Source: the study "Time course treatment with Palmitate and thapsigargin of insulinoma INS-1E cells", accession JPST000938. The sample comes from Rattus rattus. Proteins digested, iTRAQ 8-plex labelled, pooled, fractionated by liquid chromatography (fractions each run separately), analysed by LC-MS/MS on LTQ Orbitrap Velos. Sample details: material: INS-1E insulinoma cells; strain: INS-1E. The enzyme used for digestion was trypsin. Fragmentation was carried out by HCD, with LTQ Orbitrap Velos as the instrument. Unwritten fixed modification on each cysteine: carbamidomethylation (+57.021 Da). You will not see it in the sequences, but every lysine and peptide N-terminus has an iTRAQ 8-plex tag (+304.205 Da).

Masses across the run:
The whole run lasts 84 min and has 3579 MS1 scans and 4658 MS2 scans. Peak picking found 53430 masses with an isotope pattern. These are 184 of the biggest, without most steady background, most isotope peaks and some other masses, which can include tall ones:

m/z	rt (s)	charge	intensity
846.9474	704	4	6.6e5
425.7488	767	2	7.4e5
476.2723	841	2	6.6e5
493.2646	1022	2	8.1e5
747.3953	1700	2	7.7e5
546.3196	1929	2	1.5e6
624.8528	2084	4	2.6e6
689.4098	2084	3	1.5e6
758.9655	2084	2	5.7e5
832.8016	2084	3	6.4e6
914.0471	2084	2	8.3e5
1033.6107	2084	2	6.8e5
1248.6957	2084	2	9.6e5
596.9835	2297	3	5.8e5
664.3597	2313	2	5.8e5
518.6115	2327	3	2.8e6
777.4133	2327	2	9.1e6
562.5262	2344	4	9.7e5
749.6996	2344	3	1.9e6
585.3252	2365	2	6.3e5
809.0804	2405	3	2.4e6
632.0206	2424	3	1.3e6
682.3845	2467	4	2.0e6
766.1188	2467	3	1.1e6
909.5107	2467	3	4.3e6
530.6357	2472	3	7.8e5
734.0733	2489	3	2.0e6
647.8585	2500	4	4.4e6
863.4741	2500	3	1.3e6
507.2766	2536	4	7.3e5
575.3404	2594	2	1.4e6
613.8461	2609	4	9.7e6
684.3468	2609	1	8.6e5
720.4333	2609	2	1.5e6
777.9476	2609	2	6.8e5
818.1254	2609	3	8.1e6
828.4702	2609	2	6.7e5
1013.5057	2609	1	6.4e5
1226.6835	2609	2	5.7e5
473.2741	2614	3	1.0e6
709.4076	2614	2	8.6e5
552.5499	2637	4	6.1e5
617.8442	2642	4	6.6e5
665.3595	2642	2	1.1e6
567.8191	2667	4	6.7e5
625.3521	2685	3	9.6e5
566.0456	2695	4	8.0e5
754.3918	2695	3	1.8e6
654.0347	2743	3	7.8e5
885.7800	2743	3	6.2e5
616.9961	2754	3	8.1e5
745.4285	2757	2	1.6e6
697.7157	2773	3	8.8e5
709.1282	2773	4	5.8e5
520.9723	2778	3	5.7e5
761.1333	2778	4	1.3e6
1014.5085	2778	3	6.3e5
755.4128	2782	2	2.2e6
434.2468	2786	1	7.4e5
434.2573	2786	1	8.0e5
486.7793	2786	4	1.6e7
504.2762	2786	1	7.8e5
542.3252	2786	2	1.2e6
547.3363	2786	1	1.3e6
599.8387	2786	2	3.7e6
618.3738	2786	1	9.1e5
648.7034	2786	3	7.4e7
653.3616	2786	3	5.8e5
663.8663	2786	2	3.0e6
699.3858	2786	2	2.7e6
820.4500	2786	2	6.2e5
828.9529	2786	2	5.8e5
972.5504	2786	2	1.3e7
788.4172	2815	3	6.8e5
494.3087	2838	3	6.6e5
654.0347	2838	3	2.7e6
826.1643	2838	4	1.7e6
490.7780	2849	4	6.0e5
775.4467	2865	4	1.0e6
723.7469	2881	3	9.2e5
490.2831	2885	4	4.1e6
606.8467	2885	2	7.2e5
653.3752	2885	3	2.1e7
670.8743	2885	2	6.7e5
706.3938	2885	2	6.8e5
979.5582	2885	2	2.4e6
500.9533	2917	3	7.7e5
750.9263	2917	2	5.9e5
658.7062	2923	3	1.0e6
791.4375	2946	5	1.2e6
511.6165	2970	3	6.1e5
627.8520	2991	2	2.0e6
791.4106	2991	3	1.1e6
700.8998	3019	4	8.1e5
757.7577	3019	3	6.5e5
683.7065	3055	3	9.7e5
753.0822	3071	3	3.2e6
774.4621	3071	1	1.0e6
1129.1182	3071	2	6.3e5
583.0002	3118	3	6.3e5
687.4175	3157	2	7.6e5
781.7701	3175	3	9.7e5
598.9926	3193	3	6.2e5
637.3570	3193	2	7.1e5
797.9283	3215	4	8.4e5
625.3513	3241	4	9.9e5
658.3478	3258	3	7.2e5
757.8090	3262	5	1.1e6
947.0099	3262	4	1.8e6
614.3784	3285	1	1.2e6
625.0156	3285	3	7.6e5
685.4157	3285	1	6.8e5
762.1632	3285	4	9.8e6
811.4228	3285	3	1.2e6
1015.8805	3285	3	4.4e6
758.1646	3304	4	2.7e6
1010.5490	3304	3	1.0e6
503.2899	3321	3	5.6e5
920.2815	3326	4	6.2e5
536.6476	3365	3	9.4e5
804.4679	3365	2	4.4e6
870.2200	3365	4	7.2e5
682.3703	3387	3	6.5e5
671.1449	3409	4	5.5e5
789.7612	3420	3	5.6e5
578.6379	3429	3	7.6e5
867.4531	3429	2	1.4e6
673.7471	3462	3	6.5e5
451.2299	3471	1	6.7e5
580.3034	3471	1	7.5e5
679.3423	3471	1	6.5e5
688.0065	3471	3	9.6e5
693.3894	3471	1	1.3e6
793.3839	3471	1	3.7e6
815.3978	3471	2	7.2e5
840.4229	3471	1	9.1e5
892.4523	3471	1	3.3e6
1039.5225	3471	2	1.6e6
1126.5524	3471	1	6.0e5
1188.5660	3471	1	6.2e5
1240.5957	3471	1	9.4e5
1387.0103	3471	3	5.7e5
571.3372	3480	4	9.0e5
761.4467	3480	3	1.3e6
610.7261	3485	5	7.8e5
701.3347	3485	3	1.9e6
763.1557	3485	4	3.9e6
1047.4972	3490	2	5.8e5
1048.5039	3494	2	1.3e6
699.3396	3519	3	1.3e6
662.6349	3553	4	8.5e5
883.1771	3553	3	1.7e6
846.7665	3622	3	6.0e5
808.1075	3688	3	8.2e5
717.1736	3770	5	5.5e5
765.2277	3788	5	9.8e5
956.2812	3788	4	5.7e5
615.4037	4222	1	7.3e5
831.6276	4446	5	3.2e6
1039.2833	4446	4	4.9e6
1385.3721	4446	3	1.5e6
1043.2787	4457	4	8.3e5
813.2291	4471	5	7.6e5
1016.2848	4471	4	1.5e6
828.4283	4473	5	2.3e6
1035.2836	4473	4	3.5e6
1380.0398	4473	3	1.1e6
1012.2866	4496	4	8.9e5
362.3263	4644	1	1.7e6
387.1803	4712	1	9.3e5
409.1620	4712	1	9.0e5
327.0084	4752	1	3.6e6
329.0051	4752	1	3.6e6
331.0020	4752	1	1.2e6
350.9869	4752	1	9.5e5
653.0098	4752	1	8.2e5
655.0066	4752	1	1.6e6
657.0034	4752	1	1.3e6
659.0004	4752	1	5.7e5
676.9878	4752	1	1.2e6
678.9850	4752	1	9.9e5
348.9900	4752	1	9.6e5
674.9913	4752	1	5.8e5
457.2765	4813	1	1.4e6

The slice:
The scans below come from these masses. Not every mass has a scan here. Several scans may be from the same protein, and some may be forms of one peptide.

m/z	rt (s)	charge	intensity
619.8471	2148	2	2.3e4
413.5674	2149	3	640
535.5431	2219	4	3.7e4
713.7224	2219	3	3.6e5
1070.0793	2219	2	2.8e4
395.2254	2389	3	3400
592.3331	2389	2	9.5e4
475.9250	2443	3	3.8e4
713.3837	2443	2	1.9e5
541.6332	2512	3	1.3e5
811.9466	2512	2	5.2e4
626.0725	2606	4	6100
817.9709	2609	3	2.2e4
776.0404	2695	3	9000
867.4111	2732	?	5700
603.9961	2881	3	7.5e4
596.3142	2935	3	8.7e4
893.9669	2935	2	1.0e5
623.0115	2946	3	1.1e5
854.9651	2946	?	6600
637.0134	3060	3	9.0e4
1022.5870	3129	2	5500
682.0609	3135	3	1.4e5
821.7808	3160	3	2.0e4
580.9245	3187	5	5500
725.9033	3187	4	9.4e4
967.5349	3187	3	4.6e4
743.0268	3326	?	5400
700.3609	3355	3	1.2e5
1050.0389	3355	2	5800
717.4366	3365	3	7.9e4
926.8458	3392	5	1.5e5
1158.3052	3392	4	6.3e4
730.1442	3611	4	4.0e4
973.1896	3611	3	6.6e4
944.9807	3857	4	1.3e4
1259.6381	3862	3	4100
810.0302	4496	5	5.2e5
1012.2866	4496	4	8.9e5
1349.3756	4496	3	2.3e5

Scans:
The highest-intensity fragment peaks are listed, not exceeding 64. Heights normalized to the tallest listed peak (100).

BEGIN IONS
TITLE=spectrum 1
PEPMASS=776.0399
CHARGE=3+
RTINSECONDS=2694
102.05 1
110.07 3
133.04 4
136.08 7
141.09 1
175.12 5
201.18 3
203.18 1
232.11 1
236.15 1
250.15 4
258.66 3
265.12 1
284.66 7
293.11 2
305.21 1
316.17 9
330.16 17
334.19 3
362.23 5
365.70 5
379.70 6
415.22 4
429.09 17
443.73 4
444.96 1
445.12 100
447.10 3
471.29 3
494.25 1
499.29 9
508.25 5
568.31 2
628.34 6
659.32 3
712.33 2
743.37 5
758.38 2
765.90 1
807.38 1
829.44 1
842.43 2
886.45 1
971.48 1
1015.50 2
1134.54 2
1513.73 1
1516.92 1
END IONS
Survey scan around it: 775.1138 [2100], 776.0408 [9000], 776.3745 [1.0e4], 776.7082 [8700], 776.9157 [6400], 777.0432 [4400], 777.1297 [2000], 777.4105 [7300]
Plausible peptides:
1. GHCVAGEIYEVDEQM[+15.9949]LR (confidence 99%)
Labelled peaks: {"102.05": "Imm-E", "110.07": "Imm-H", "133.04": "Imm-C(cam)", "136.08": "Imm-Y", "175.12": "y1", "250.15": "b2^2+", "305.21": "whole tag", "330.16": "b3^2+", "362.23": "b1", "379.70": "b4^2+", "415.22": "b5^2+", "443.73": "b6^2+", "471.29": "a2", "499.29": "b2", "508.25": "b7^2+", "628.34": "y5-CH4SO", "659.32": "b3", "712.33": "y11-NH3^2+", "743.37": "y6-CH4SO", "758.38": "b4", "829.44": "b5", "842.43": "y7-CH4SO", "886.45": "b6", "971.48": "y8-CH4SO", "1015.50": "b7", "1134.54": "y9-CH4SO"}

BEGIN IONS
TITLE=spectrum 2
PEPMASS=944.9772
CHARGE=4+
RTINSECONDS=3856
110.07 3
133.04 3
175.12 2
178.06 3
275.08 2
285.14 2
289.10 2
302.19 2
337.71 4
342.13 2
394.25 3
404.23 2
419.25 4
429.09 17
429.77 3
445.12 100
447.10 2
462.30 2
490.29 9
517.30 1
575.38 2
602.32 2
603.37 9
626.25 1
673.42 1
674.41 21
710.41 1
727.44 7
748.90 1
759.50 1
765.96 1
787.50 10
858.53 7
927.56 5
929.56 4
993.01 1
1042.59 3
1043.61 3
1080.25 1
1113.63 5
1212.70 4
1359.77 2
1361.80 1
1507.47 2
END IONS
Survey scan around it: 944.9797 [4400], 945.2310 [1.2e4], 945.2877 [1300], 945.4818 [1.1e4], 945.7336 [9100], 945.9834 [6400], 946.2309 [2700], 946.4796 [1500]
Plausible peptides:
1. NALAIAANCCQSITPDEFHFVADSLPLLTQR (confidence 99%)
Labelled peaks: {"110.07": "Imm-H", "133.04": "Imm-C(cam)", "175.12": "y1", "275.08": "int(NC)", "285.14": "int(FH)", "289.10": "int(CQ)", "342.13": "int(PDE)", "404.23": "y3", "419.25": "b1", "462.30": "a2", "490.29": "b2", "517.30": "y4", "575.38": "a3", "603.37": "b3", "626.25": "int(PDEFH)", "674.41": "b4", "710.41": "y6-NH3", "727.44": "y6", "748.90": "y13^2+", "759.50": "a5", "787.50": "b5", "858.53": "b6", "927.56": "y8", "929.56": "b7", "993.01": "y17^2+", "1042.59": "y9", "1043.61": "b8", "1113.63": "y10", "1212.70": "y11", "1359.77": "y12"}

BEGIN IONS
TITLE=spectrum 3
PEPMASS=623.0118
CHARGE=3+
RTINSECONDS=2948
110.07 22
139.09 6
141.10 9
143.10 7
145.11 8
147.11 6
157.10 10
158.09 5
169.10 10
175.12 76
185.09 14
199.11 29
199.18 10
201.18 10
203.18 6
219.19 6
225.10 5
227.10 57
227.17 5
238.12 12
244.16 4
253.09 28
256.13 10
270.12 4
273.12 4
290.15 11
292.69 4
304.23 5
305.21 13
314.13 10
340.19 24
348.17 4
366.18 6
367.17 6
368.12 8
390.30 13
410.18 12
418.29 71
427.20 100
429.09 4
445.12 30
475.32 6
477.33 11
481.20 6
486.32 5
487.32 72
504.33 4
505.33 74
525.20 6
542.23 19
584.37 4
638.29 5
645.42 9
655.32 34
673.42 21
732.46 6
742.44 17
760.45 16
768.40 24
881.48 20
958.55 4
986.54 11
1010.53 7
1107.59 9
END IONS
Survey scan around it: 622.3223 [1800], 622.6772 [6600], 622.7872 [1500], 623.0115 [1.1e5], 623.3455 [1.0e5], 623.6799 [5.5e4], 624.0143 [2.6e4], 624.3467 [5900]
Plausible peptides:
1. LSPASPELILDHDR (confidence 99%)
Labelled peaks: {"110.07": "Imm-H", "141.10": "int(PA-CO)", "157.10": "int(SP-CO)", "158.09": "y1-NH3", "169.10": "int(PA)", "175.12": "y1", "185.09": "int(SP)", "199.11": "int(PE-CO)", "199.18": "int(LI-CO)", "225.10": "int(DH-CO)", "227.10": "int(PE)", "227.17": "int(LI)", "238.12": "int(SPA-H2O)", "253.09": "int(DH)", "256.13": "int(SPA)", "273.12": "y2-NH3", "290.15": "y2", "305.21": "whole tag", "314.13": "int(SPE)", "340.19": "int(PEL)", "366.18": "int(LDH)", "368.12": "int(DHD)", "390.30": "a1", "410.18": "y3-NH3", "418.29": "b1", "427.20": "y3", "477.33": "a2", "481.20": "int(LDHD)", "487.32": "b2-H2O", "505.33": "b2", "525.20": "y4-NH3", "542.23": "y4", "584.37": "b3-H2O", "638.29": "y5-NH3", "645.42": "a4", "655.32": "y5", "673.42": "b4", "732.46": "a5", "742.44": "b5-H2O", "760.45": "b5", "768.40": "y6", "881.48": "y7", "958.55": "a7", "986.54": "b7", "1010.53": "y8", "1107.59": "y9"}

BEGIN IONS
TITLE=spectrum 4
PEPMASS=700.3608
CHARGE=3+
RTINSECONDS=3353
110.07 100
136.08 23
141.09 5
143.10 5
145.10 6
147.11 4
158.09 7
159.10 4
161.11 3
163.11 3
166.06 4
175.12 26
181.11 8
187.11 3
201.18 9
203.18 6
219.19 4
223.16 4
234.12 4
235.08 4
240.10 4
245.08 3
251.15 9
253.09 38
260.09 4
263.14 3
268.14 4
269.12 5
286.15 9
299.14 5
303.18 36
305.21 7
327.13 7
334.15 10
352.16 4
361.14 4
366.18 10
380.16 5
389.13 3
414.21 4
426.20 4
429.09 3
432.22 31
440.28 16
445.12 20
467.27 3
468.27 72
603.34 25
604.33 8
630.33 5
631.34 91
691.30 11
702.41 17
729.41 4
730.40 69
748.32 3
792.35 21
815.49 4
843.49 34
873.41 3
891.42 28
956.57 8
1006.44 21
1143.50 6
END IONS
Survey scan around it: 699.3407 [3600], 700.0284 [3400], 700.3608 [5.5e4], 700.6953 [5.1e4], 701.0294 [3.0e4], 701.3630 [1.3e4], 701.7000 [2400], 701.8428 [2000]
Plausible peptides:
1. YYVLLHDVTSGDEQR (confidence 99%)
Labelled peaks: {"110.07": "Imm-H", "136.08": "Imm-Y", "158.09": "y1-NH3", "175.12": "y1", "223.16": "int(LH-CO)", "245.08": "int(DE)", "251.15": "int(LH)", "253.09": "int(HD)", "260.09": "int(SGD)", "263.14": "int(YV)", "286.15": "y2-NH3", "303.18": "y2", "305.21": "whole tag", "352.16": "int(HDV)", "361.14": "int(TSGD)", "366.18": "int(LHD)", "389.13": "int(SGDE)", "414.21": "y3-H2O", "432.22": "y3", "440.28": "a1", "468.27": "b1", "603.34": "a2", "631.34": "b2", "691.30": "y6", "702.41": "a3", "730.40": "b3", "792.35": "y7", "815.49": "a4", "843.49": "b4", "873.41": "y8-H2O", "891.42": "y8", "956.57": "b5", "1006.44": "y9", "1143.50": "y10"}

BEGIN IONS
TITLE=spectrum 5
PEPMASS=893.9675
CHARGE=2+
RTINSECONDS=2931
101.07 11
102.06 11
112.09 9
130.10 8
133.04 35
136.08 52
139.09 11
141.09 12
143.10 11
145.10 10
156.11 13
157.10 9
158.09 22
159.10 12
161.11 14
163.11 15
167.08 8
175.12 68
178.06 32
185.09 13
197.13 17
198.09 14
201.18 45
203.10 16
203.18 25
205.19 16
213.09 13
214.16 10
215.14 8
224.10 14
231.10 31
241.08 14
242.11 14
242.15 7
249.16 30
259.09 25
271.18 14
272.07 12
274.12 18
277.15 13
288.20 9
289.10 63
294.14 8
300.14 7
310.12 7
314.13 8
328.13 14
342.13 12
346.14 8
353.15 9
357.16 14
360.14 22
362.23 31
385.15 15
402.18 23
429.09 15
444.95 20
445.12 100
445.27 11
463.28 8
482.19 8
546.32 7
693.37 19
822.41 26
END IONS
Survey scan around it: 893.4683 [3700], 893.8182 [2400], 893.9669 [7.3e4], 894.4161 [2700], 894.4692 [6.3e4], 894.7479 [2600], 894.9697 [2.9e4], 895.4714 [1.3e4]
Plausible peptides:
1. GTTEEICQIYLR (confidence 99%)
Labelled peaks: {"101.07": "Imm-Q", "102.06": "Imm-E", "112.09": "Imm-R-NH3", "133.04": "Imm-C(cam)", "136.08": "Imm-Y", "158.09": "y1-NH3", "175.12": "y1", "271.18": "y2-NH3", "288.20": "y2", "342.13": "int(TEE-H2O)", "360.14": "int(TEE)", "362.23": "b1", "402.18": "int(ICQ)", "445.27": "b2-H2O", "463.28": "b2", "546.32": "b3-H2O", "693.37": "b4", "822.41": "b5"}

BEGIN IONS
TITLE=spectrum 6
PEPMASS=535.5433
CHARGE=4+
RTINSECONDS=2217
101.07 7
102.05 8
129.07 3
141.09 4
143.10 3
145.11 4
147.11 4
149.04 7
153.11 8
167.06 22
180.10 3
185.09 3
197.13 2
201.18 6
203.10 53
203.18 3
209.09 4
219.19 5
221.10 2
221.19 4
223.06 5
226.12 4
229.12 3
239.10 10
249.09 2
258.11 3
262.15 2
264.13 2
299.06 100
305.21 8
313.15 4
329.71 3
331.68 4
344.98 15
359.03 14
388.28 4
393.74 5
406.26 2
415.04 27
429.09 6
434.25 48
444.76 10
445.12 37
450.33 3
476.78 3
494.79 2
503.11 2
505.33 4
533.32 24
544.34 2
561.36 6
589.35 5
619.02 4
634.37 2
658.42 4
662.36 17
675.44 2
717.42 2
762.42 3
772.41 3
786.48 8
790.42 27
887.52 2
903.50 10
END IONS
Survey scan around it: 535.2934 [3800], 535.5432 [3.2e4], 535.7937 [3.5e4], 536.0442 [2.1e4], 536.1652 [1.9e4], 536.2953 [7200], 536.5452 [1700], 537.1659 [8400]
Plausible peptides:
1. EVEQLM[+15.9949]TPQKQPS (confidence 99%)
Labelled peaks: {"101.07": "Imm-Q", "102.05": "Imm-E", "185.09": "y2-H2O", "203.10": "y2", "305.21": "whole tag", "313.15": "y3-H2O", "406.26": "a1", "434.25": "b1", "494.79": "y6^2+", "505.33": "a2", "533.32": "b2", "634.37": "a3", "658.42": "int(PQK)", "662.36": "b3", "762.42": "a4", "772.41": "b4-H2O", "786.48": "int(PQKQ)", "790.42": "b4", "903.50": "b5"}

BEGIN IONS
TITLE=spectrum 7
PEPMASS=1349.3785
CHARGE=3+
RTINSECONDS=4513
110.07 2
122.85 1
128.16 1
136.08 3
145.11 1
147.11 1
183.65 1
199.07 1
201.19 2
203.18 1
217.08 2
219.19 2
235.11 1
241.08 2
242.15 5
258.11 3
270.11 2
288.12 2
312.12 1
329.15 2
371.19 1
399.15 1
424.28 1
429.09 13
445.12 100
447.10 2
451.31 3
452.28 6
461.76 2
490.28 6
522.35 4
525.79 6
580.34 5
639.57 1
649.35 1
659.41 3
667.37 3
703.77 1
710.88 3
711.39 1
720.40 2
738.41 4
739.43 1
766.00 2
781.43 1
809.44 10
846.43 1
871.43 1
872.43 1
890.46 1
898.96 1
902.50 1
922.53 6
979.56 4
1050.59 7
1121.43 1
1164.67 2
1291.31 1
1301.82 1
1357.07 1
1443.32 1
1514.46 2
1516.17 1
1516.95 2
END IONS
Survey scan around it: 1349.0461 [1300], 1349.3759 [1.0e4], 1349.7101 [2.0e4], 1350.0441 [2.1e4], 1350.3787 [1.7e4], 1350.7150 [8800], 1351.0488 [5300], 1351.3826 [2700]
Plausible peptides:
1. FQSAAIGALQEASEAYLVGLFEDTNLCAIHAK (confidence 90%)
Labelled peaks: {"110.07": "Imm-H", "136.08": "Imm-Y", "242.15": "int(AIG)", "270.11": "int(EAS-H2O)", "288.12": "int(EAS)", "329.15": "int(QEA)", "371.19": "int(LQE)", "424.28": "a1", "451.31": "y1", "452.28": "b1", "522.35": "y2", "580.34": "b2", "649.35": "b3-H2O", "659.41": "y3", "667.37": "b3", "720.40": "b4-H2O", "738.41": "b4", "809.44": "b5", "922.53": "b6", "979.56": "b7", "1050.59": "b8"}

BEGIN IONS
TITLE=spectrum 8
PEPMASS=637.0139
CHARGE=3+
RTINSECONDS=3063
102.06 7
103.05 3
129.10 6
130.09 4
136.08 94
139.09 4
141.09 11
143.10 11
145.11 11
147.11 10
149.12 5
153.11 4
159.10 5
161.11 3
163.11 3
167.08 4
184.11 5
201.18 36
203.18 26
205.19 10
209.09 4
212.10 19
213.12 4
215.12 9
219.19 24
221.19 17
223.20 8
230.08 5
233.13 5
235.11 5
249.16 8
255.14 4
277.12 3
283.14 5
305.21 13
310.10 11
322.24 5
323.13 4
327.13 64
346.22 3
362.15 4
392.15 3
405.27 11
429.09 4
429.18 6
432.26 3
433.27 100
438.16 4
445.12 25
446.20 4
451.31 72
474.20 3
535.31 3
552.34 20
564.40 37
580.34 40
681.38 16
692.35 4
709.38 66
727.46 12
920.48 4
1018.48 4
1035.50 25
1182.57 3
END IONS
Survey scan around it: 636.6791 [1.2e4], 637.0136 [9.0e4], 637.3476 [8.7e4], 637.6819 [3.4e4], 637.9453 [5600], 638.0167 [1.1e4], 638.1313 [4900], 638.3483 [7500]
Plausible peptides:
1. QFEPNDFYLK (confidence 99%)
Labelled peaks: {"102.06": "Imm-E", "136.08": "Imm-Y", "184.11": "int(PN-CO)", "212.10": "int(PN)", "230.08": "int(ND)", "277.12": "int(FE)", "305.21": "whole tag", "327.13": "int(PND)", "405.27": "a1", "433.27": "b1", "451.31": "y1", "474.20": "int(PNDF)", "552.34": "a2", "564.40": "y2", "580.34": "b2", "681.38": "a3", "692.35": "b3-NH3", "709.38": "b3", "727.46": "y3", "920.48": "b5", "1018.48": "b6-NH3", "1035.50": "b6", "1182.57": "b7"}

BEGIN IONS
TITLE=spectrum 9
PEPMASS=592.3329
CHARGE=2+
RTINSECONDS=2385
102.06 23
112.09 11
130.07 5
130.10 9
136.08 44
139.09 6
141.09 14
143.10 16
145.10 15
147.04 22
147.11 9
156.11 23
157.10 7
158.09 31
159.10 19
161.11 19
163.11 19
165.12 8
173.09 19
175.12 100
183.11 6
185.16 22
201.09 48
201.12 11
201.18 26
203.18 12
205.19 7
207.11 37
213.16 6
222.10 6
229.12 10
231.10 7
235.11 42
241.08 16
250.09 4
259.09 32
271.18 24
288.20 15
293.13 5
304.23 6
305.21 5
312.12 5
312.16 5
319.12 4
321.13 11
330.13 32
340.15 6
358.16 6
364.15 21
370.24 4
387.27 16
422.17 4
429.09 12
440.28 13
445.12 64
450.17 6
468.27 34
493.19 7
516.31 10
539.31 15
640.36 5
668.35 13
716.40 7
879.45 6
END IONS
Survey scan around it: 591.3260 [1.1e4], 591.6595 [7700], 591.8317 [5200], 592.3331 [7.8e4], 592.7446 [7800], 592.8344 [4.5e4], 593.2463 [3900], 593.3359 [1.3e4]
Plausible peptides:
1. YAEEVIR (confidence 99%)
Labelled peaks: {"102.06": "Imm-E", "112.09": "Imm-R-NH3", "136.08": "Imm-Y", "158.09": "y1-NH3", "175.12": "y1", "271.18": "y2-NH3", "288.20": "y2", "305.21": "whole tag", "312.12": "int(AEE-H2O)", "330.13": "int(AEE)", "340.15": "int(EEV-H2O)", "358.16": "int(EEV)", "370.24": "y3-NH3", "387.27": "y3", "440.28": "a1", "468.27": "b1", "516.31": "y4", "539.31": "b2", "640.36": "a3", "668.35": "b3", "716.40": "y6"}

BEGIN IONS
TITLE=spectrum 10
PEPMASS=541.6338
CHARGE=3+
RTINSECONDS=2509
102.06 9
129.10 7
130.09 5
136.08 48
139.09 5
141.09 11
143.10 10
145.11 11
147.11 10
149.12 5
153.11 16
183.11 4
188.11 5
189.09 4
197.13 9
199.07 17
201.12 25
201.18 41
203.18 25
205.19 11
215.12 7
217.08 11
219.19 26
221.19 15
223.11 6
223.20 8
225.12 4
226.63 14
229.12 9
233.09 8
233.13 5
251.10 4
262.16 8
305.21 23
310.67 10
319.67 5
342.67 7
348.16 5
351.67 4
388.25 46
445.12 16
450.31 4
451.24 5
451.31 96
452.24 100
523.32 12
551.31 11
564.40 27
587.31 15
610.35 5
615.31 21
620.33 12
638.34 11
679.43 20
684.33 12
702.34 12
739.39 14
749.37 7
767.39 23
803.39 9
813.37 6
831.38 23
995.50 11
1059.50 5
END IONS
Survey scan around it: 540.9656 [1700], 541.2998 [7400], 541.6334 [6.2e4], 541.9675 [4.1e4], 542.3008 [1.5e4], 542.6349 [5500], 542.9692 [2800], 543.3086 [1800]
Plausible peptides:
1. M[+15.9949]YSEIDIK (confidence 99%)
Labelled peaks: {"102.06": "Imm-E", "136.08": "Imm-Y", "189.09": "int(SE-CO)", "199.07": "int(SE-H2O)", "201.12": "int(ID-CO)", "217.08": "int(SE)", "223.11": "int(YS-CO)", "229.12": "int(ID)", "233.09": "int(YS-H2O)", "251.10": "int(YS)", "305.21": "whole tag", "388.25": "y4-NH3^2+", "451.31": "y1", "452.24": "b1", "551.31": "b2-CH4SO", "564.40": "y2", "587.31": "a2", "615.31": "b2", "638.34": "b3-CH4SO", "679.43": "y3", "684.33": "b3-H2O", "702.34": "b3", "767.39": "b4-CH4SO", "803.39": "a4", "813.37": "b4-H2O", "831.38": "b4", "995.50": "b6-CH4SO", "1059.50": "b6"}

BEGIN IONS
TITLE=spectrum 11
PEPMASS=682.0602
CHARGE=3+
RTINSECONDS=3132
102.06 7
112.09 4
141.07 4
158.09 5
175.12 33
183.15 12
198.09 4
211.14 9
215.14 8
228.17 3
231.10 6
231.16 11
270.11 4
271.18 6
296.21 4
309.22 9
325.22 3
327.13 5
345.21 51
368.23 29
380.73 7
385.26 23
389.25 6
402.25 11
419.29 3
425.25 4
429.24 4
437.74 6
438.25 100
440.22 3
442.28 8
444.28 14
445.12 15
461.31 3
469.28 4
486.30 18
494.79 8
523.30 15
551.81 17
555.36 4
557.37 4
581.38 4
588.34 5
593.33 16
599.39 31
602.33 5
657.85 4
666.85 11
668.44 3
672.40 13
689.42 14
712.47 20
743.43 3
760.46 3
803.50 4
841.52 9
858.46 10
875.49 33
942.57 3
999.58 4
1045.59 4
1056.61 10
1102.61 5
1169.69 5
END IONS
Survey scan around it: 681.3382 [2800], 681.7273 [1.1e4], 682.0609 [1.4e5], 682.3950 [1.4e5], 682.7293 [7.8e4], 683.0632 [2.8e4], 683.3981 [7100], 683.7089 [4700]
Plausible peptides:
1. RLDADLGGTEILTPLR (confidence 99%)
Labelled peaks: {"102.06": "Imm-E", "112.09": "Imm-R-NH3", "158.09": "y1-NH3", "175.12": "y1", "183.15": "int(PL-CO)", "211.14": "int(PL)", "215.14": "int(LT)", "231.10": "int(TE)", "231.16": "b1^2+", "271.18": "y2-NH3", "345.21": "b3^2+", "368.23": "y3-NH3", "380.73": "b4^2+", "385.26": "y3", "429.24": "b5-H2O^2+", "438.25": "b5^2+", "461.31": "b1", "469.28": "y4-NH3", "486.30": "y4", "494.79": "b6^2+", "523.30": "b7^2+", "551.81": "b8^2+", "557.37": "b2-NH3", "581.38": "y5-H2O", "593.33": "b9-H2O^2+", "599.39": "y5", "602.33": "b9^2+", "657.85": "b10-H2O^2+", "666.85": "b10^2+", "672.40": "b3-NH3", "689.42": "b3", "712.47": "y6", "743.43": "b4-NH3", "760.46": "b4", "841.52": "y7", "858.46": "b5-NH3", "875.49": "b5", "942.57": "y8", "999.58": "y9", "1045.59": "b7", "1056.61": "y10", "1102.61": "b8", "1169.69": "y11"}

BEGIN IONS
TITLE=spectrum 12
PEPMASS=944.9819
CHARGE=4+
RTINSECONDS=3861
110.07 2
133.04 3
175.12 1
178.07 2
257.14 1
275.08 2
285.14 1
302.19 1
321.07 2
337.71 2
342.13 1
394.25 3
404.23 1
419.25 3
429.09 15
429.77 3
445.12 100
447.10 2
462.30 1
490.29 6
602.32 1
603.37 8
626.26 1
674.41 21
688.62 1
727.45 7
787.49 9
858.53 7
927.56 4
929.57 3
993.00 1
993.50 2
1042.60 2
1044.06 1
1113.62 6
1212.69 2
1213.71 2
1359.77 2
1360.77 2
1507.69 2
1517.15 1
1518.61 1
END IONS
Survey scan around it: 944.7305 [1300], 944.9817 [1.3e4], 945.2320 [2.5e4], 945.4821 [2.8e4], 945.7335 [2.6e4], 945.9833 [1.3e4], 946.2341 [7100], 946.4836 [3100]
Same precursor as scan 2 and at about the same time. Recurring here: scan 2's y3, y6, y8, y9, y10, y11, y12 and y17^2+.
Plausible peptides:
1. NALAIAANCCQSITPDEFHFVADSLPLLTQR (confidence 99%)
Labelled peaks: {"110.07": "Imm-H", "133.04": "Imm-C(cam)", "175.12": "y1", "342.13": "int(PDE)", "404.23": "y3", "419.25": "b1", "462.30": "a2", "490.29": "b2", "603.37": "b3", "626.26": "int(PDEFH)", "674.41": "b4", "727.45": "y6", "787.49": "b5", "858.53": "b6", "927.56": "y8", "929.57": "b7", "993.00": "y17^2+", "993.50": "y17^2+ M+1", "1042.60": "y9", "1113.62": "y10", "1212.69": "y11", "1213.71": "y11 M+1", "1359.77": "y12", "1360.77": "y12 M+1"}

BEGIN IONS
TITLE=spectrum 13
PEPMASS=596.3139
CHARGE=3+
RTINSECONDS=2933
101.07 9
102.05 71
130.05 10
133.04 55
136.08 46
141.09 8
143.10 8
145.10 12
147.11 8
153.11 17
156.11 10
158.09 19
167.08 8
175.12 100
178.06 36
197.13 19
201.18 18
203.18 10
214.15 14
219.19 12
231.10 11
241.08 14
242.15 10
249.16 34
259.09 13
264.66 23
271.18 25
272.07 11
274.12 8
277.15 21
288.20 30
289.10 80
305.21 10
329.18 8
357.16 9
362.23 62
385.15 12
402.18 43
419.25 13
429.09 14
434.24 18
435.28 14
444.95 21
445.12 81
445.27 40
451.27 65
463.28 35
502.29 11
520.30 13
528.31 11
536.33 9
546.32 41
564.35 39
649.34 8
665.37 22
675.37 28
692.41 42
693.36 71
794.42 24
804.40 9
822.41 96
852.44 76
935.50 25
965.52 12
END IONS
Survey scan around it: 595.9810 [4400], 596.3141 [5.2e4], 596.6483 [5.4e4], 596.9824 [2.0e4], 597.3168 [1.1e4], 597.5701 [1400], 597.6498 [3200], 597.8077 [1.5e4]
The same neutral mass as scan 5, at another charge and at about the same time. Shared peaks include that scan's b1, b2, b5, y1 and y2.
Plausible peptides:
1. GTTEEICQIYLR (confidence 99%)
Labelled peaks: {"101.07": "Imm-Q", "102.05": "Imm-E", "133.04": "Imm-C(cam)", "136.08": "Imm-Y", "158.09": "y1-NH3", "175.12": "y1", "214.15": "int(QI-CO)", "231.10": "int(TE)", "241.08": "int(EE-H2O)", "242.15": "int(QI)", "249.16": "int(IY-CO)", "259.09": "int(EE)", "271.18": "y2-NH3", "274.12": "int(IC)", "277.15": "int(IY)", "288.20": "y2", "289.10": "int(CQ)", "305.21": "whole tag", "362.23": "b1", "402.18": "int(ICQ)", "434.24": "y3-NH3", "435.28": "a2", "445.27": "b2-H2O", "451.27": "y3", "463.28": "b2", "536.33": "a3", "546.32": "b3-H2O", "692.41": "y5", "794.42": "a5", "804.40": "b5-H2O", "822.41": "b5", "852.44": "y6", "935.50": "b6", "965.52": "y7"}

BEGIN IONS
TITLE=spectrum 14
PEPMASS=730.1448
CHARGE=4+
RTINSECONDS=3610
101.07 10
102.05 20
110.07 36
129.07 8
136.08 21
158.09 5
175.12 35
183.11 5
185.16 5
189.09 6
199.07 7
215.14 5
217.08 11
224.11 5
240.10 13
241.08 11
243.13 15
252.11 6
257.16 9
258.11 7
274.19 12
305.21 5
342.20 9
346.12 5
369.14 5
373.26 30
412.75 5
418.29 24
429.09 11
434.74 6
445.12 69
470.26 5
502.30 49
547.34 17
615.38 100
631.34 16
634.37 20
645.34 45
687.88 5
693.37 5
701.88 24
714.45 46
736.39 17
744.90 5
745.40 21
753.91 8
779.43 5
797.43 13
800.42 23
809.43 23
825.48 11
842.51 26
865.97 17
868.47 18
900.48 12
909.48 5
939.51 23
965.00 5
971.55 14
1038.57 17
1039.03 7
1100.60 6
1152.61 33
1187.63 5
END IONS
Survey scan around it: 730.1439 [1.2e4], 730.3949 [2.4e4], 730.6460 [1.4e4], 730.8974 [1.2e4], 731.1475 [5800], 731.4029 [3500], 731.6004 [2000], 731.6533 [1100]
Plausible peptides:
1. IESYAAVNHISQLSEEQVLEVVR (confidence 99%)
Labelled peaks: {"101.07": "Imm-Q", "102.05": "Imm-E", "110.07": "Imm-H", "136.08": "Imm-Y", "158.09": "y1-NH3", "175.12": "y1", "189.09": "int(ES-CO)", "199.07": "int(ES-H2O)", "215.14": "int(LE-CO)", "217.08": "int(ES)", "224.11": "int(NH-CO)", "240.10": "int(EQ-H2O)", "243.13": "int(LE)", "252.11": "int(NH)", "257.16": "y2-NH3", "258.11": "int(EQ)", "274.19": "y2", "305.21": "whole tag", "342.20": "int(VLE)", "346.12": "int(SEE)", "373.26": "y3", "412.75": "y7-H2O^2+", "418.29": "b1", "470.26": "int(EQVL)", "502.30": "y4", "547.34": "b2", "615.38": "y5", "634.37": "b3", "645.34": "b9^2+", "693.37": "b10-NH3^2+", "701.88": "b10^2+", "714.45": "y6", "736.39": "b11-H2O^2+", "745.40": "b11^2+", "779.43": "b4-H2O", "797.43": "b4", "800.42": "b12-H2O^2+", "809.43": "b12^2+", "825.48": "y7-NH3", "842.51": "y7", "865.97": "b13^2+", "868.47": "b5", "900.48": "b14-H2O^2+", "909.48": "b14^2+", "939.51": "b6", "965.00": "b15-H2O^2+", "971.55": "y8", "1038.57": "b7", "1100.60": "y9", "1152.61": "b8", "1187.63": "y10"}

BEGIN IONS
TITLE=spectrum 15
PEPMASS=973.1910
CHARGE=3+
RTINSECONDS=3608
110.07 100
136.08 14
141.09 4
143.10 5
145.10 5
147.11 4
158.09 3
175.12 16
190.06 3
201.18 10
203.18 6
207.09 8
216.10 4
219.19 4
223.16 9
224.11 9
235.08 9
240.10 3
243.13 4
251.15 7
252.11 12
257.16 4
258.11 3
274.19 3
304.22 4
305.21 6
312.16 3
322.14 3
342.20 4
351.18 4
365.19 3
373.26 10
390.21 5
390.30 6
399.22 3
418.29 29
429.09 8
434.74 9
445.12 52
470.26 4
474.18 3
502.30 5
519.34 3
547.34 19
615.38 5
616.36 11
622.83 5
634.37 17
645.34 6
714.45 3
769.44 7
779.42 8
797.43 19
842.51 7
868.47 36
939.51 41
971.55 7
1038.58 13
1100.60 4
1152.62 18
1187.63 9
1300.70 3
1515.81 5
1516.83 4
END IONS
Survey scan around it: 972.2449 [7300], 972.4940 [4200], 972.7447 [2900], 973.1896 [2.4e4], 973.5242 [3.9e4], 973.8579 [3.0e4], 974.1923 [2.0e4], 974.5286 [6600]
The same neutral mass as scan 14, at another charge and at about the same time. Recurring here: scan 14's y3, y4, y5, y6, y7, y8, y9 and y10.
Plausible peptides:
1. IESYAAVNHISQLSEEQVLEVVR (confidence 99%)
Labelled peaks: {"110.07": "Imm-H", "136.08": "Imm-Y", "158.09": "y1-NH3", "175.12": "y1", "216.10": "int(SQ)", "223.16": "int(HI-CO)", "224.11": "int(NH-CO)", "240.10": "int(EQ-H2O)", "243.13": "int(LE)", "251.15": "int(HI)", "252.11": "int(NH)", "257.16": "y2-NH3", "258.11": "int(EQ)", "274.19": "y2", "305.21": "whole tag", "322.14": "int(SYA)", "342.20": "int(VLE)", "351.18": "int(VNH)", "365.19": "int(NHI)", "373.26": "y3", "390.30": "a1", "418.29": "b1", "470.26": "int(EQVL)", "474.18": "int(SEEQ)", "502.30": "y4", "519.34": "a2", "547.34": "b2", "615.38": "y5", "616.36": "b3-H2O", "634.37": "b3", "645.34": "b9^2+", "714.45": "y6", "769.44": "a4", "779.42": "b4-H2O", "797.43": "b4", "842.51": "y7", "868.47": "b5", "939.51": "b6", "971.55": "y8", "1038.58": "b7", "1100.60": "y9", "1152.62": "b8", "1187.63": "y10", "1300.70": "y11", "1515.81": "y13", "1516.83": "y13 M+1"}

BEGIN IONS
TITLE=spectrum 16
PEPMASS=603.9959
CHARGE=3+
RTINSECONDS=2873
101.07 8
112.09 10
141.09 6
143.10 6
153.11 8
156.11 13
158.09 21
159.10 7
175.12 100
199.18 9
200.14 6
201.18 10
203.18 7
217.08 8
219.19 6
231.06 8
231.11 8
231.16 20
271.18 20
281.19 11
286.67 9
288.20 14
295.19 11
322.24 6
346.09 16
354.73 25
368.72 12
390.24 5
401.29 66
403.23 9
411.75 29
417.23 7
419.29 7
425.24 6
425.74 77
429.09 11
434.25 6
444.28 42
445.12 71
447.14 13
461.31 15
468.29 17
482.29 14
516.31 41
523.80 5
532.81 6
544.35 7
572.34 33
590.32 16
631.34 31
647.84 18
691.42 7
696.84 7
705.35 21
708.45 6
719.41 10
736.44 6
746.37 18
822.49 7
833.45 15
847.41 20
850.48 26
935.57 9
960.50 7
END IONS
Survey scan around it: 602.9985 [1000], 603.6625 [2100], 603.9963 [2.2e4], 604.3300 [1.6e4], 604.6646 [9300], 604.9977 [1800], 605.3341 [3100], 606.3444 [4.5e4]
Plausible peptides:
1. RQFNLTDDDLLR (confidence 99%)
Labelled peaks: {"101.07": "Imm-Q", "112.09": "Imm-R-NH3", "158.09": "y1-NH3", "175.12": "y1", "217.08": "int(TD)", "231.06": "int(DD)", "231.16": "b1^2+", "271.18": "y2-NH3", "286.67": "b2-NH3^2+", "288.20": "y2", "295.19": "b2^2+", "346.09": "int(DDD)", "368.72": "b3^2+", "401.29": "y3", "417.23": "b4-NH3^2+", "425.74": "b4^2+", "447.14": "int(TDDD)", "461.31": "b1", "482.29": "b5^2+", "516.31": "y4", "523.80": "b6-H2O^2+", "532.81": "b6^2+", "572.34": "b2-NH3", "590.32": "b7^2+", "631.34": "y5", "647.84": "b8^2+", "696.84": "b9-NH3^2+", "705.35": "b9^2+", "708.45": "a3", "719.41": "b3-NH3", "736.44": "b3", "746.37": "y6", "822.49": "a4", "833.45": "b4-NH3", "847.41": "y7", "850.48": "b4", "960.50": "y8"}

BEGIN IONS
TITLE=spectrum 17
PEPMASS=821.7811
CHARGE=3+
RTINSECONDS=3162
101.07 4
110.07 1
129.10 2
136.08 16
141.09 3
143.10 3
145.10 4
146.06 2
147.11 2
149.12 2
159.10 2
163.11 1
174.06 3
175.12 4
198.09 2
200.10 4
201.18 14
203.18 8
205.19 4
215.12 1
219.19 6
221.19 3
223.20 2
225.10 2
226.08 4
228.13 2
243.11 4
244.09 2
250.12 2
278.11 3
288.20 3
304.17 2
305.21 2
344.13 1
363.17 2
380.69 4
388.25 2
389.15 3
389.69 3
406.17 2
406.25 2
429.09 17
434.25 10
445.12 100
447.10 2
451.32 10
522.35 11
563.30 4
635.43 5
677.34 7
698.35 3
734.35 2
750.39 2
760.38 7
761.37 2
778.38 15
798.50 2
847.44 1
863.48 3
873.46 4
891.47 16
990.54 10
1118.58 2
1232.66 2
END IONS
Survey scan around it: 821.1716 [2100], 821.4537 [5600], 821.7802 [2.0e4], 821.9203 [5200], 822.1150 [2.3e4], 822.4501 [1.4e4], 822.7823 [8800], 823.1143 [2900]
Plausible peptides:
1. EENTLVQNYAAQYIAK (confidence 99%)
Labelled peaks: {"101.07": "Imm-Q", "136.08": "Imm-Y", "305.21": "whole tag", "363.17": "int(AQY)", "406.17": "int(QNY)", "406.25": "a1", "434.25": "b1", "451.32": "y1", "522.35": "y2", "563.30": "b2", "635.43": "y3", "677.34": "b3", "750.39": "a4", "760.38": "b4-H2O", "761.37": "b4-NH3", "778.38": "b4", "798.50": "y4", "863.48": "a5", "873.46": "b5-H2O", "891.47": "b5", "990.54": "b6", "1118.58": "b7"}

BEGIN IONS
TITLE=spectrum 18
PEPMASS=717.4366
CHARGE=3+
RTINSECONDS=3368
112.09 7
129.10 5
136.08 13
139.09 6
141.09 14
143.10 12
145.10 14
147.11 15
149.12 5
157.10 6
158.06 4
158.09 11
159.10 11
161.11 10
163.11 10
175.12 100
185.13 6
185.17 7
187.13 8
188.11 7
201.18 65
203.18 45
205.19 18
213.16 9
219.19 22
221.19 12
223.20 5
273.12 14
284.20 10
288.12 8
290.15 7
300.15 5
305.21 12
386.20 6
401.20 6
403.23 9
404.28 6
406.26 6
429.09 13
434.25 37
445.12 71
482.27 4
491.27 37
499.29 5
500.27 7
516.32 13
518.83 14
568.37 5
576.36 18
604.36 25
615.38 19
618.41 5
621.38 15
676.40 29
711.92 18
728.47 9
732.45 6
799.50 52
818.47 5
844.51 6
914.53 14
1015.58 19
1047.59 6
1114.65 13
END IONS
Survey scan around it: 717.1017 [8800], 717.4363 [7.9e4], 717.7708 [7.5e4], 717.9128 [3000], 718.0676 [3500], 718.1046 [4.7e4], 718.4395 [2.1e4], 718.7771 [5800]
Plausible peptides:
1. EGLKVTDAIVLLDR (confidence 99%)
Labelled peaks: {"112.09": "Imm-R-NH3", "158.09": "y1-NH3", "175.12": "y1", "185.13": "int(AI)", "185.17": "int(IV-CO)", "213.16": "int(IV)", "273.12": "y2-NH3", "284.20": "int(AIV)", "288.12": "int(TDA)", "290.15": "y2", "300.15": "int(DAI)", "305.21": "whole tag", "386.20": "y3-NH3", "401.20": "int(TDAI)", "403.23": "y3", "406.26": "a1", "434.25": "b1", "491.27": "b2", "499.29": "y4-NH3", "516.32": "y4", "518.83": "b4^2+", "568.37": "b5^2+", "576.36": "a3", "604.36": "b3", "615.38": "y5", "676.40": "b7^2+", "711.92": "b8^2+", "728.47": "y6", "799.50": "y7", "914.53": "y8", "1015.58": "y9", "1114.65": "y10"}

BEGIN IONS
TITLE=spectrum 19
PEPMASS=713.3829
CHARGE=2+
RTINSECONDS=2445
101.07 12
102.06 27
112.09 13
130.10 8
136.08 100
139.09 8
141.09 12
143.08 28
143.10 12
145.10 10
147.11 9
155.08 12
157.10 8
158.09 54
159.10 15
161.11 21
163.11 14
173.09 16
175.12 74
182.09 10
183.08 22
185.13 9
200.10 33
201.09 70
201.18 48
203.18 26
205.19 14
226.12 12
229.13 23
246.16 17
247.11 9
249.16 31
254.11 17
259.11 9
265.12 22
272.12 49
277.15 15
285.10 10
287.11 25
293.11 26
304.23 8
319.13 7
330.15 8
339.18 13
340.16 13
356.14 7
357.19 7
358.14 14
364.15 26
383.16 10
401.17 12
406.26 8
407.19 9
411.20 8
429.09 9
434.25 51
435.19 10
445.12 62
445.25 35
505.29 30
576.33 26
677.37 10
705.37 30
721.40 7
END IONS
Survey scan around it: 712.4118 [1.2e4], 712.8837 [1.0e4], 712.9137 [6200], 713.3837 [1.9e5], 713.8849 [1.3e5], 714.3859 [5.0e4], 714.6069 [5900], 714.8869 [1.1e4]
Plausible peptides:
1. EAAEYIAQAR (confidence 99%)
Labelled peaks: {"101.07": "Imm-Q", "102.06": "Imm-E", "112.09": "Imm-R-NH3", "136.08": "Imm-Y", "158.09": "y1-NH3", "175.12": "y1", "229.13": "y2-NH3", "246.16": "y2", "254.11": "int(AAE-H2O)", "272.12": "int(AAE)", "357.19": "y3-NH3", "364.15": "int(AEY)", "406.26": "a1", "434.25": "b1", "435.19": "int(AAEY)", "445.25": "y4", "505.29": "b2", "576.33": "b3", "677.37": "a4", "705.37": "b4", "721.40": "y6"}

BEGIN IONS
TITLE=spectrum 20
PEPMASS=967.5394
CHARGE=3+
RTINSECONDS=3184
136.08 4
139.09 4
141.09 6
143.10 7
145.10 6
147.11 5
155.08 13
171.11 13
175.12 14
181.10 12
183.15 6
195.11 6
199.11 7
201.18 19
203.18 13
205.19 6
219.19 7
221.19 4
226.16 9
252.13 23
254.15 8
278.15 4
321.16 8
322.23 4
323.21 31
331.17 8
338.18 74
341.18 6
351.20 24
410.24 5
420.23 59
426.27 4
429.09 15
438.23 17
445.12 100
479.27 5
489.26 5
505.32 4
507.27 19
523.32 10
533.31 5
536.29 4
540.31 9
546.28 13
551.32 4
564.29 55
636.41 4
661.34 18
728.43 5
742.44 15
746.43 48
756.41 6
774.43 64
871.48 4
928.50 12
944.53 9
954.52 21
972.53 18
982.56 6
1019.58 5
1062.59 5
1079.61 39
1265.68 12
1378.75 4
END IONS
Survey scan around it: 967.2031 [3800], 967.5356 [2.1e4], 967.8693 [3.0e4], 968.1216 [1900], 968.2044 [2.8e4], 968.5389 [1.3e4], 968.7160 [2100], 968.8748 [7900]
Plausible peptides:
1. DSGPLPTPPGVSLLGEPPKDYR (confidence 99%)
Labelled peaks: {"136.08": "Imm-Y", "155.08": "int(GP)", "171.11": "int(LG)", "175.12": "y1", "181.10": "int(PT-H2O)", "195.11": "int(PP)", "199.11": "int(PT)", "252.13": "int(PPG)", "254.15": "int(PGV)", "321.16": "y2-NH3", "338.18": "y2", "341.18": "int(PGVS)", "351.20": "int(PPGV)", "420.23": "b1", "438.23": "int(PPGVS)", "479.27": "a2", "489.26": "b2-H2O", "507.27": "b2", "536.29": "a3", "540.31": "y6^2+", "546.28": "b3-H2O", "551.32": "int(PPGVSL)", "564.29": "b3", "661.34": "b4", "742.44": "int(PPKD)", "746.43": "y10^2+", "756.41": "b5-H2O", "774.43": "b5", "871.48": "b6", "944.53": "a7", "954.52": "b7-H2O", "972.53": "b7", "982.56": "y5", "1062.59": "y6-NH3", "1079.61": "y6", "1265.68": "y8", "1378.75": "y9"}

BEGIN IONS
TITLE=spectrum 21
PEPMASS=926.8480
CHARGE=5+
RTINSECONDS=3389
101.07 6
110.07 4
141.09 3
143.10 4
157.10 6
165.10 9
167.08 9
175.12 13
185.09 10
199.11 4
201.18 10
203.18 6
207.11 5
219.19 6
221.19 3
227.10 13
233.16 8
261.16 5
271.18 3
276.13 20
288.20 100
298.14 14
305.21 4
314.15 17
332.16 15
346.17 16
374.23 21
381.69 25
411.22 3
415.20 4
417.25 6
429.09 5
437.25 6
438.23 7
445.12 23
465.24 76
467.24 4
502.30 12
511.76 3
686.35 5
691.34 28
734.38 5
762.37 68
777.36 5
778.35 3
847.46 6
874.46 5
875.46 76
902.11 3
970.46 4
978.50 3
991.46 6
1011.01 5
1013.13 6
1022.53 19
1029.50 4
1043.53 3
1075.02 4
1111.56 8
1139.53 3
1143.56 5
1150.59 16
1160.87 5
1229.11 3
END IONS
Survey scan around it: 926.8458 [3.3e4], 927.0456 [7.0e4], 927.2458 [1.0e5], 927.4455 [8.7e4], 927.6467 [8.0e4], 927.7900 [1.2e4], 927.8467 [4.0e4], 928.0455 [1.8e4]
Plausible peptides:
1. CPEALFQPSFLGM[+15.9949]ESCGIHETTFNSIM[+15.9949]KCDVDIR (confidence 90%)
Labelled peaks: {"101.07": "Imm-Q", "110.07": "Imm-H", "157.10": "int(PS-CO)", "167.08": "int(PS-H2O)", "175.12": "y1", "185.09": "int(PS)", "199.11": "int(PE-CO)", "227.10": "int(PE)", "233.16": "int(LF-CO)", "261.16": "int(LF)", "271.18": "y2-NH3", "276.13": "int(FQ)", "288.20": "y2", "298.14": "int(PEA)", "305.21": "whole tag", "314.15": "int(PSF-H2O)", "332.16": "int(PSF)", "411.22": "int(PEAL)", "437.25": "a1", "465.24": "b1", "502.30": "y4", "686.35": "int(PEALFQ)", "691.34": "b3", "734.38": "a4", "762.37": "b4", "777.36": "y6", "778.35": "y6 M+1", "847.46": "a5", "875.46": "b5", "1022.53": "b6", "1075.02": "y15^2+", "1111.56": "y16-CH4SO^2+", "1143.56": "y16^2+", "1150.59": "b7", "1160.87": "y27^3+"}

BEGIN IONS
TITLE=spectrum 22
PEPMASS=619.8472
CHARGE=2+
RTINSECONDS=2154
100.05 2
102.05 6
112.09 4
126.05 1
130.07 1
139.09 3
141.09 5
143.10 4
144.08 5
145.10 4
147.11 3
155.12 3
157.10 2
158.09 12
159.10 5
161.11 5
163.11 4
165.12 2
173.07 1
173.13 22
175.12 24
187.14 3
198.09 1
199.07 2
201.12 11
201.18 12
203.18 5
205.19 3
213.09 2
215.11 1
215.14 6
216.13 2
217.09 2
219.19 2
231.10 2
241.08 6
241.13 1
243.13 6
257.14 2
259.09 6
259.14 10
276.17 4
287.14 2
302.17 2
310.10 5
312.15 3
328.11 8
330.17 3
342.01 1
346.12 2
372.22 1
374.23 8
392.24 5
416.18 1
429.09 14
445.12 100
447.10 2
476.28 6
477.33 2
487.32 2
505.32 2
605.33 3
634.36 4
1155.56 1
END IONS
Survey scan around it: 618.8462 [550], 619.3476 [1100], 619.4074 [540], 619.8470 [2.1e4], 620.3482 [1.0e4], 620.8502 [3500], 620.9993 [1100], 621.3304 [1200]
Plausible peptides:
1. SLEESITR (confidence 99%)
Labelled peaks: {"102.05": "Imm-E", "112.09": "Imm-R-NH3", "158.09": "y1-NH3", "175.12": "y1", "259.14": "y2-NH3", "276.17": "y2", "372.22": "y3-NH3", "392.24": "b1", "476.28": "y4", "477.33": "a2", "487.32": "b2-H2O", "505.32": "b2", "605.33": "y5", "634.36": "b3"}

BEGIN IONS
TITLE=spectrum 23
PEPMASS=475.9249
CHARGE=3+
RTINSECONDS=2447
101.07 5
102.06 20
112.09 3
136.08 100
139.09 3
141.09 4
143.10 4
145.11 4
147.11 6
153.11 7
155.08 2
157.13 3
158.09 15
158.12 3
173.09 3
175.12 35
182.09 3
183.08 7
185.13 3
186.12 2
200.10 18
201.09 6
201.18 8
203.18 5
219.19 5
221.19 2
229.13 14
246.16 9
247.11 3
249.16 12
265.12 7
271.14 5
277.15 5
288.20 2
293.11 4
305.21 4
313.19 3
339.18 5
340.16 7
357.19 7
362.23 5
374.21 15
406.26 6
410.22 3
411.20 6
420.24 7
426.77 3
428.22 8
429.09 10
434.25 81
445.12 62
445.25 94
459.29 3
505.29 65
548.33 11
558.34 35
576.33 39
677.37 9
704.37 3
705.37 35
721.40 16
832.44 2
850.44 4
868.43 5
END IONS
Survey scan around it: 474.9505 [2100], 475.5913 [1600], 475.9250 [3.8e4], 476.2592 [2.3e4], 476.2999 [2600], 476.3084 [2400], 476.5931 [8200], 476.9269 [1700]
The same neutral mass as scan 19, at another charge and at about the same time. Shared peaks include scan 19's b1, b2, b3, b4, y1, y2, y4 and y6.
Plausible peptides:
1. EAAEYIAQAR (confidence 99%)
Labelled peaks: {"101.07": "Imm-Q", "102.06": "Imm-E", "112.09": "Imm-R-NH3", "136.08": "Imm-Y", "157.13": "int(IA-CO)", "158.09": "y1-NH3", "173.09": "int(AE-CO)", "175.12": "y1", "183.08": "int(AE-H2O)", "185.13": "int(IA)", "200.10": "int(AQ)", "201.09": "int(AE)", "229.13": "y2-NH3", "246.16": "y2", "249.16": "int(YI-CO)", "265.12": "int(EY-CO)", "271.14": "int(AQA)", "277.15": "int(YI)", "293.11": "int(EY)", "305.21": "whole tag", "313.19": "int(IAQ)", "357.19": "y3-NH3", "374.21": "y3", "406.26": "a1", "428.22": "y4-NH3", "434.25": "b1", "445.25": "y4", "505.29": "b2", "548.33": "a3", "558.34": "y5", "576.33": "b3", "677.37": "a4", "704.37": "y6-NH3", "705.37": "b4", "721.40": "y6", "832.44": "y7-H2O", "850.44": "y7", "868.43": "b5"}

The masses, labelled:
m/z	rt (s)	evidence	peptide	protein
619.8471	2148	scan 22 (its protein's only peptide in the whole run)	SLEESITR	Palm (rests on one peptide)
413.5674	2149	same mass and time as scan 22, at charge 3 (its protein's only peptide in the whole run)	SLEESITR	Palm (rests on one peptide)
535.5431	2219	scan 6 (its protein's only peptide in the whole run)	EVEQLM[+15.9949]TPQKQPS	Faah (rests on one peptide)
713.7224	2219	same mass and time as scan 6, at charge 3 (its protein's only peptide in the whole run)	EVEQLM[+15.9949]TPQKQPS	Faah (rests on one peptide)
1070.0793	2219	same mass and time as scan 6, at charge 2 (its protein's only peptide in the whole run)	EVEQLM[+15.9949]TPQKQPS	Faah (rests on one peptide)
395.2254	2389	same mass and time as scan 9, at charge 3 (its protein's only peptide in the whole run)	YAEEVIR	Hdhd5 (rests on one peptide)
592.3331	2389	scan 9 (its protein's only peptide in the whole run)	YAEEVIR	Hdhd5 (rests on one peptide)
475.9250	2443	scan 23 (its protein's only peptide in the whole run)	EAAEYIAQAR	Pex3 (rests on one peptide)
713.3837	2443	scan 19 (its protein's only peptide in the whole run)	EAAEYIAQAR	Pex3 (rests on one peptide)
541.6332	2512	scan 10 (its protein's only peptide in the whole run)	M[+15.9949]YSEIDIK	Eftud2 (rests on one peptide)
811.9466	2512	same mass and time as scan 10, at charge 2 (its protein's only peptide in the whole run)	M[+15.9949]YSEIDIK	Eftud2 (rests on one peptide)
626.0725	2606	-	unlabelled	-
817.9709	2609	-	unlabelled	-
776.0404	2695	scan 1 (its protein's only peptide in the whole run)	GHCVAGEIYEVDEQM[+15.9949]LR	Ggact (rests on one peptide)
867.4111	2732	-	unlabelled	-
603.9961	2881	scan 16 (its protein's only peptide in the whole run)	RQFNLTDDDLLR	Gbe1 (rests on one peptide)
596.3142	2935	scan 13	GTTEEICQIYLR	Eif3c
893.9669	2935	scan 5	GTTEEICQIYLR	Eif3c
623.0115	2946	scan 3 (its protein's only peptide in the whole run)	LSPASPELILDHDR	Ccdc91 (rests on one peptide)
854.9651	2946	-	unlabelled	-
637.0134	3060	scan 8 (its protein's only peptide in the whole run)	QFEPNDFYLK	Adnp (rests on one peptide)
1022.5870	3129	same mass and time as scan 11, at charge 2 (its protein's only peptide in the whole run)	RLDADLGGTEILTPLR	Vwa5a (rests on one peptide)
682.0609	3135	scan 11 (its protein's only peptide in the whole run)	RLDADLGGTEILTPLR	Vwa5a (rests on one peptide)
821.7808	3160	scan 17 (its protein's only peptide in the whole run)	EENTLVQNYAAQYIAK	Btaf1 (rests on one peptide)
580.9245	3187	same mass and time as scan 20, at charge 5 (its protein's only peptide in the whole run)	DSGPLPTPPGVSLLGEPPKDYR	Raver1 (rests on one peptide)
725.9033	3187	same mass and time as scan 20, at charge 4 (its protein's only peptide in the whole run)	DSGPLPTPPGVSLLGEPPKDYR	Raver1 (rests on one peptide)
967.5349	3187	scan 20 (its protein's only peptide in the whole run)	DSGPLPTPPGVSLLGEPPKDYR	Raver1 (rests on one peptide)
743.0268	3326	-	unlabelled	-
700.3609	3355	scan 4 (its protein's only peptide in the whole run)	YYVLLHDVTSGDEQR	Trappc8 (rests on one peptide)
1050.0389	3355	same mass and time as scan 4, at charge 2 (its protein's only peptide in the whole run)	YYVLLHDVTSGDEQR	Trappc8 (rests on one peptide)
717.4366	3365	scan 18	EGLKVTDAIVLLDR	Umps
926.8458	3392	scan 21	CPEALFQPSFLGM[+15.9949]ESCGIHETTFNSIM[+15.9949]KCDVDIR	Actb (or a close relative)
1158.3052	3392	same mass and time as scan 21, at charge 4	CPEALFQPSFLGM[+15.9949]ESCGIHETTFNSIM[+15.9949]KCDVDIR	Actb (or a close relative)
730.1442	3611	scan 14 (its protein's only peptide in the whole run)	IESYAAVNHISQLSEEQVLEVVR	Armh3 (rests on one peptide)
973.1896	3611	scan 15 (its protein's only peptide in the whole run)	IESYAAVNHISQLSEEQVLEVVR	Armh3 (rests on one peptide)
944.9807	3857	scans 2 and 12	NALAIAANCCQSITPDEFHFVADSLPLLTQR	Trip12
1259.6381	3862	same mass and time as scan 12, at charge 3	NALAIAANCCQSITPDEFHFVADSLPLLTQR	Trip12
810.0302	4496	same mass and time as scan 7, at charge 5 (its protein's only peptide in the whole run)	FQSAAIGALQEASEAYLVGLFEDTNLCAIHAK	H3-3b (rests on one peptide)
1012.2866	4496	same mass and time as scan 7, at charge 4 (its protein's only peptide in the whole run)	FQSAAIGALQEASEAYLVGLFEDTNLCAIHAK	H3-3b (rests on one peptide)
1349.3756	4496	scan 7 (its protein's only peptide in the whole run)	FQSAAIGALQEASEAYLVGLFEDTNLCAIHAK	H3-3b (rests on one peptide)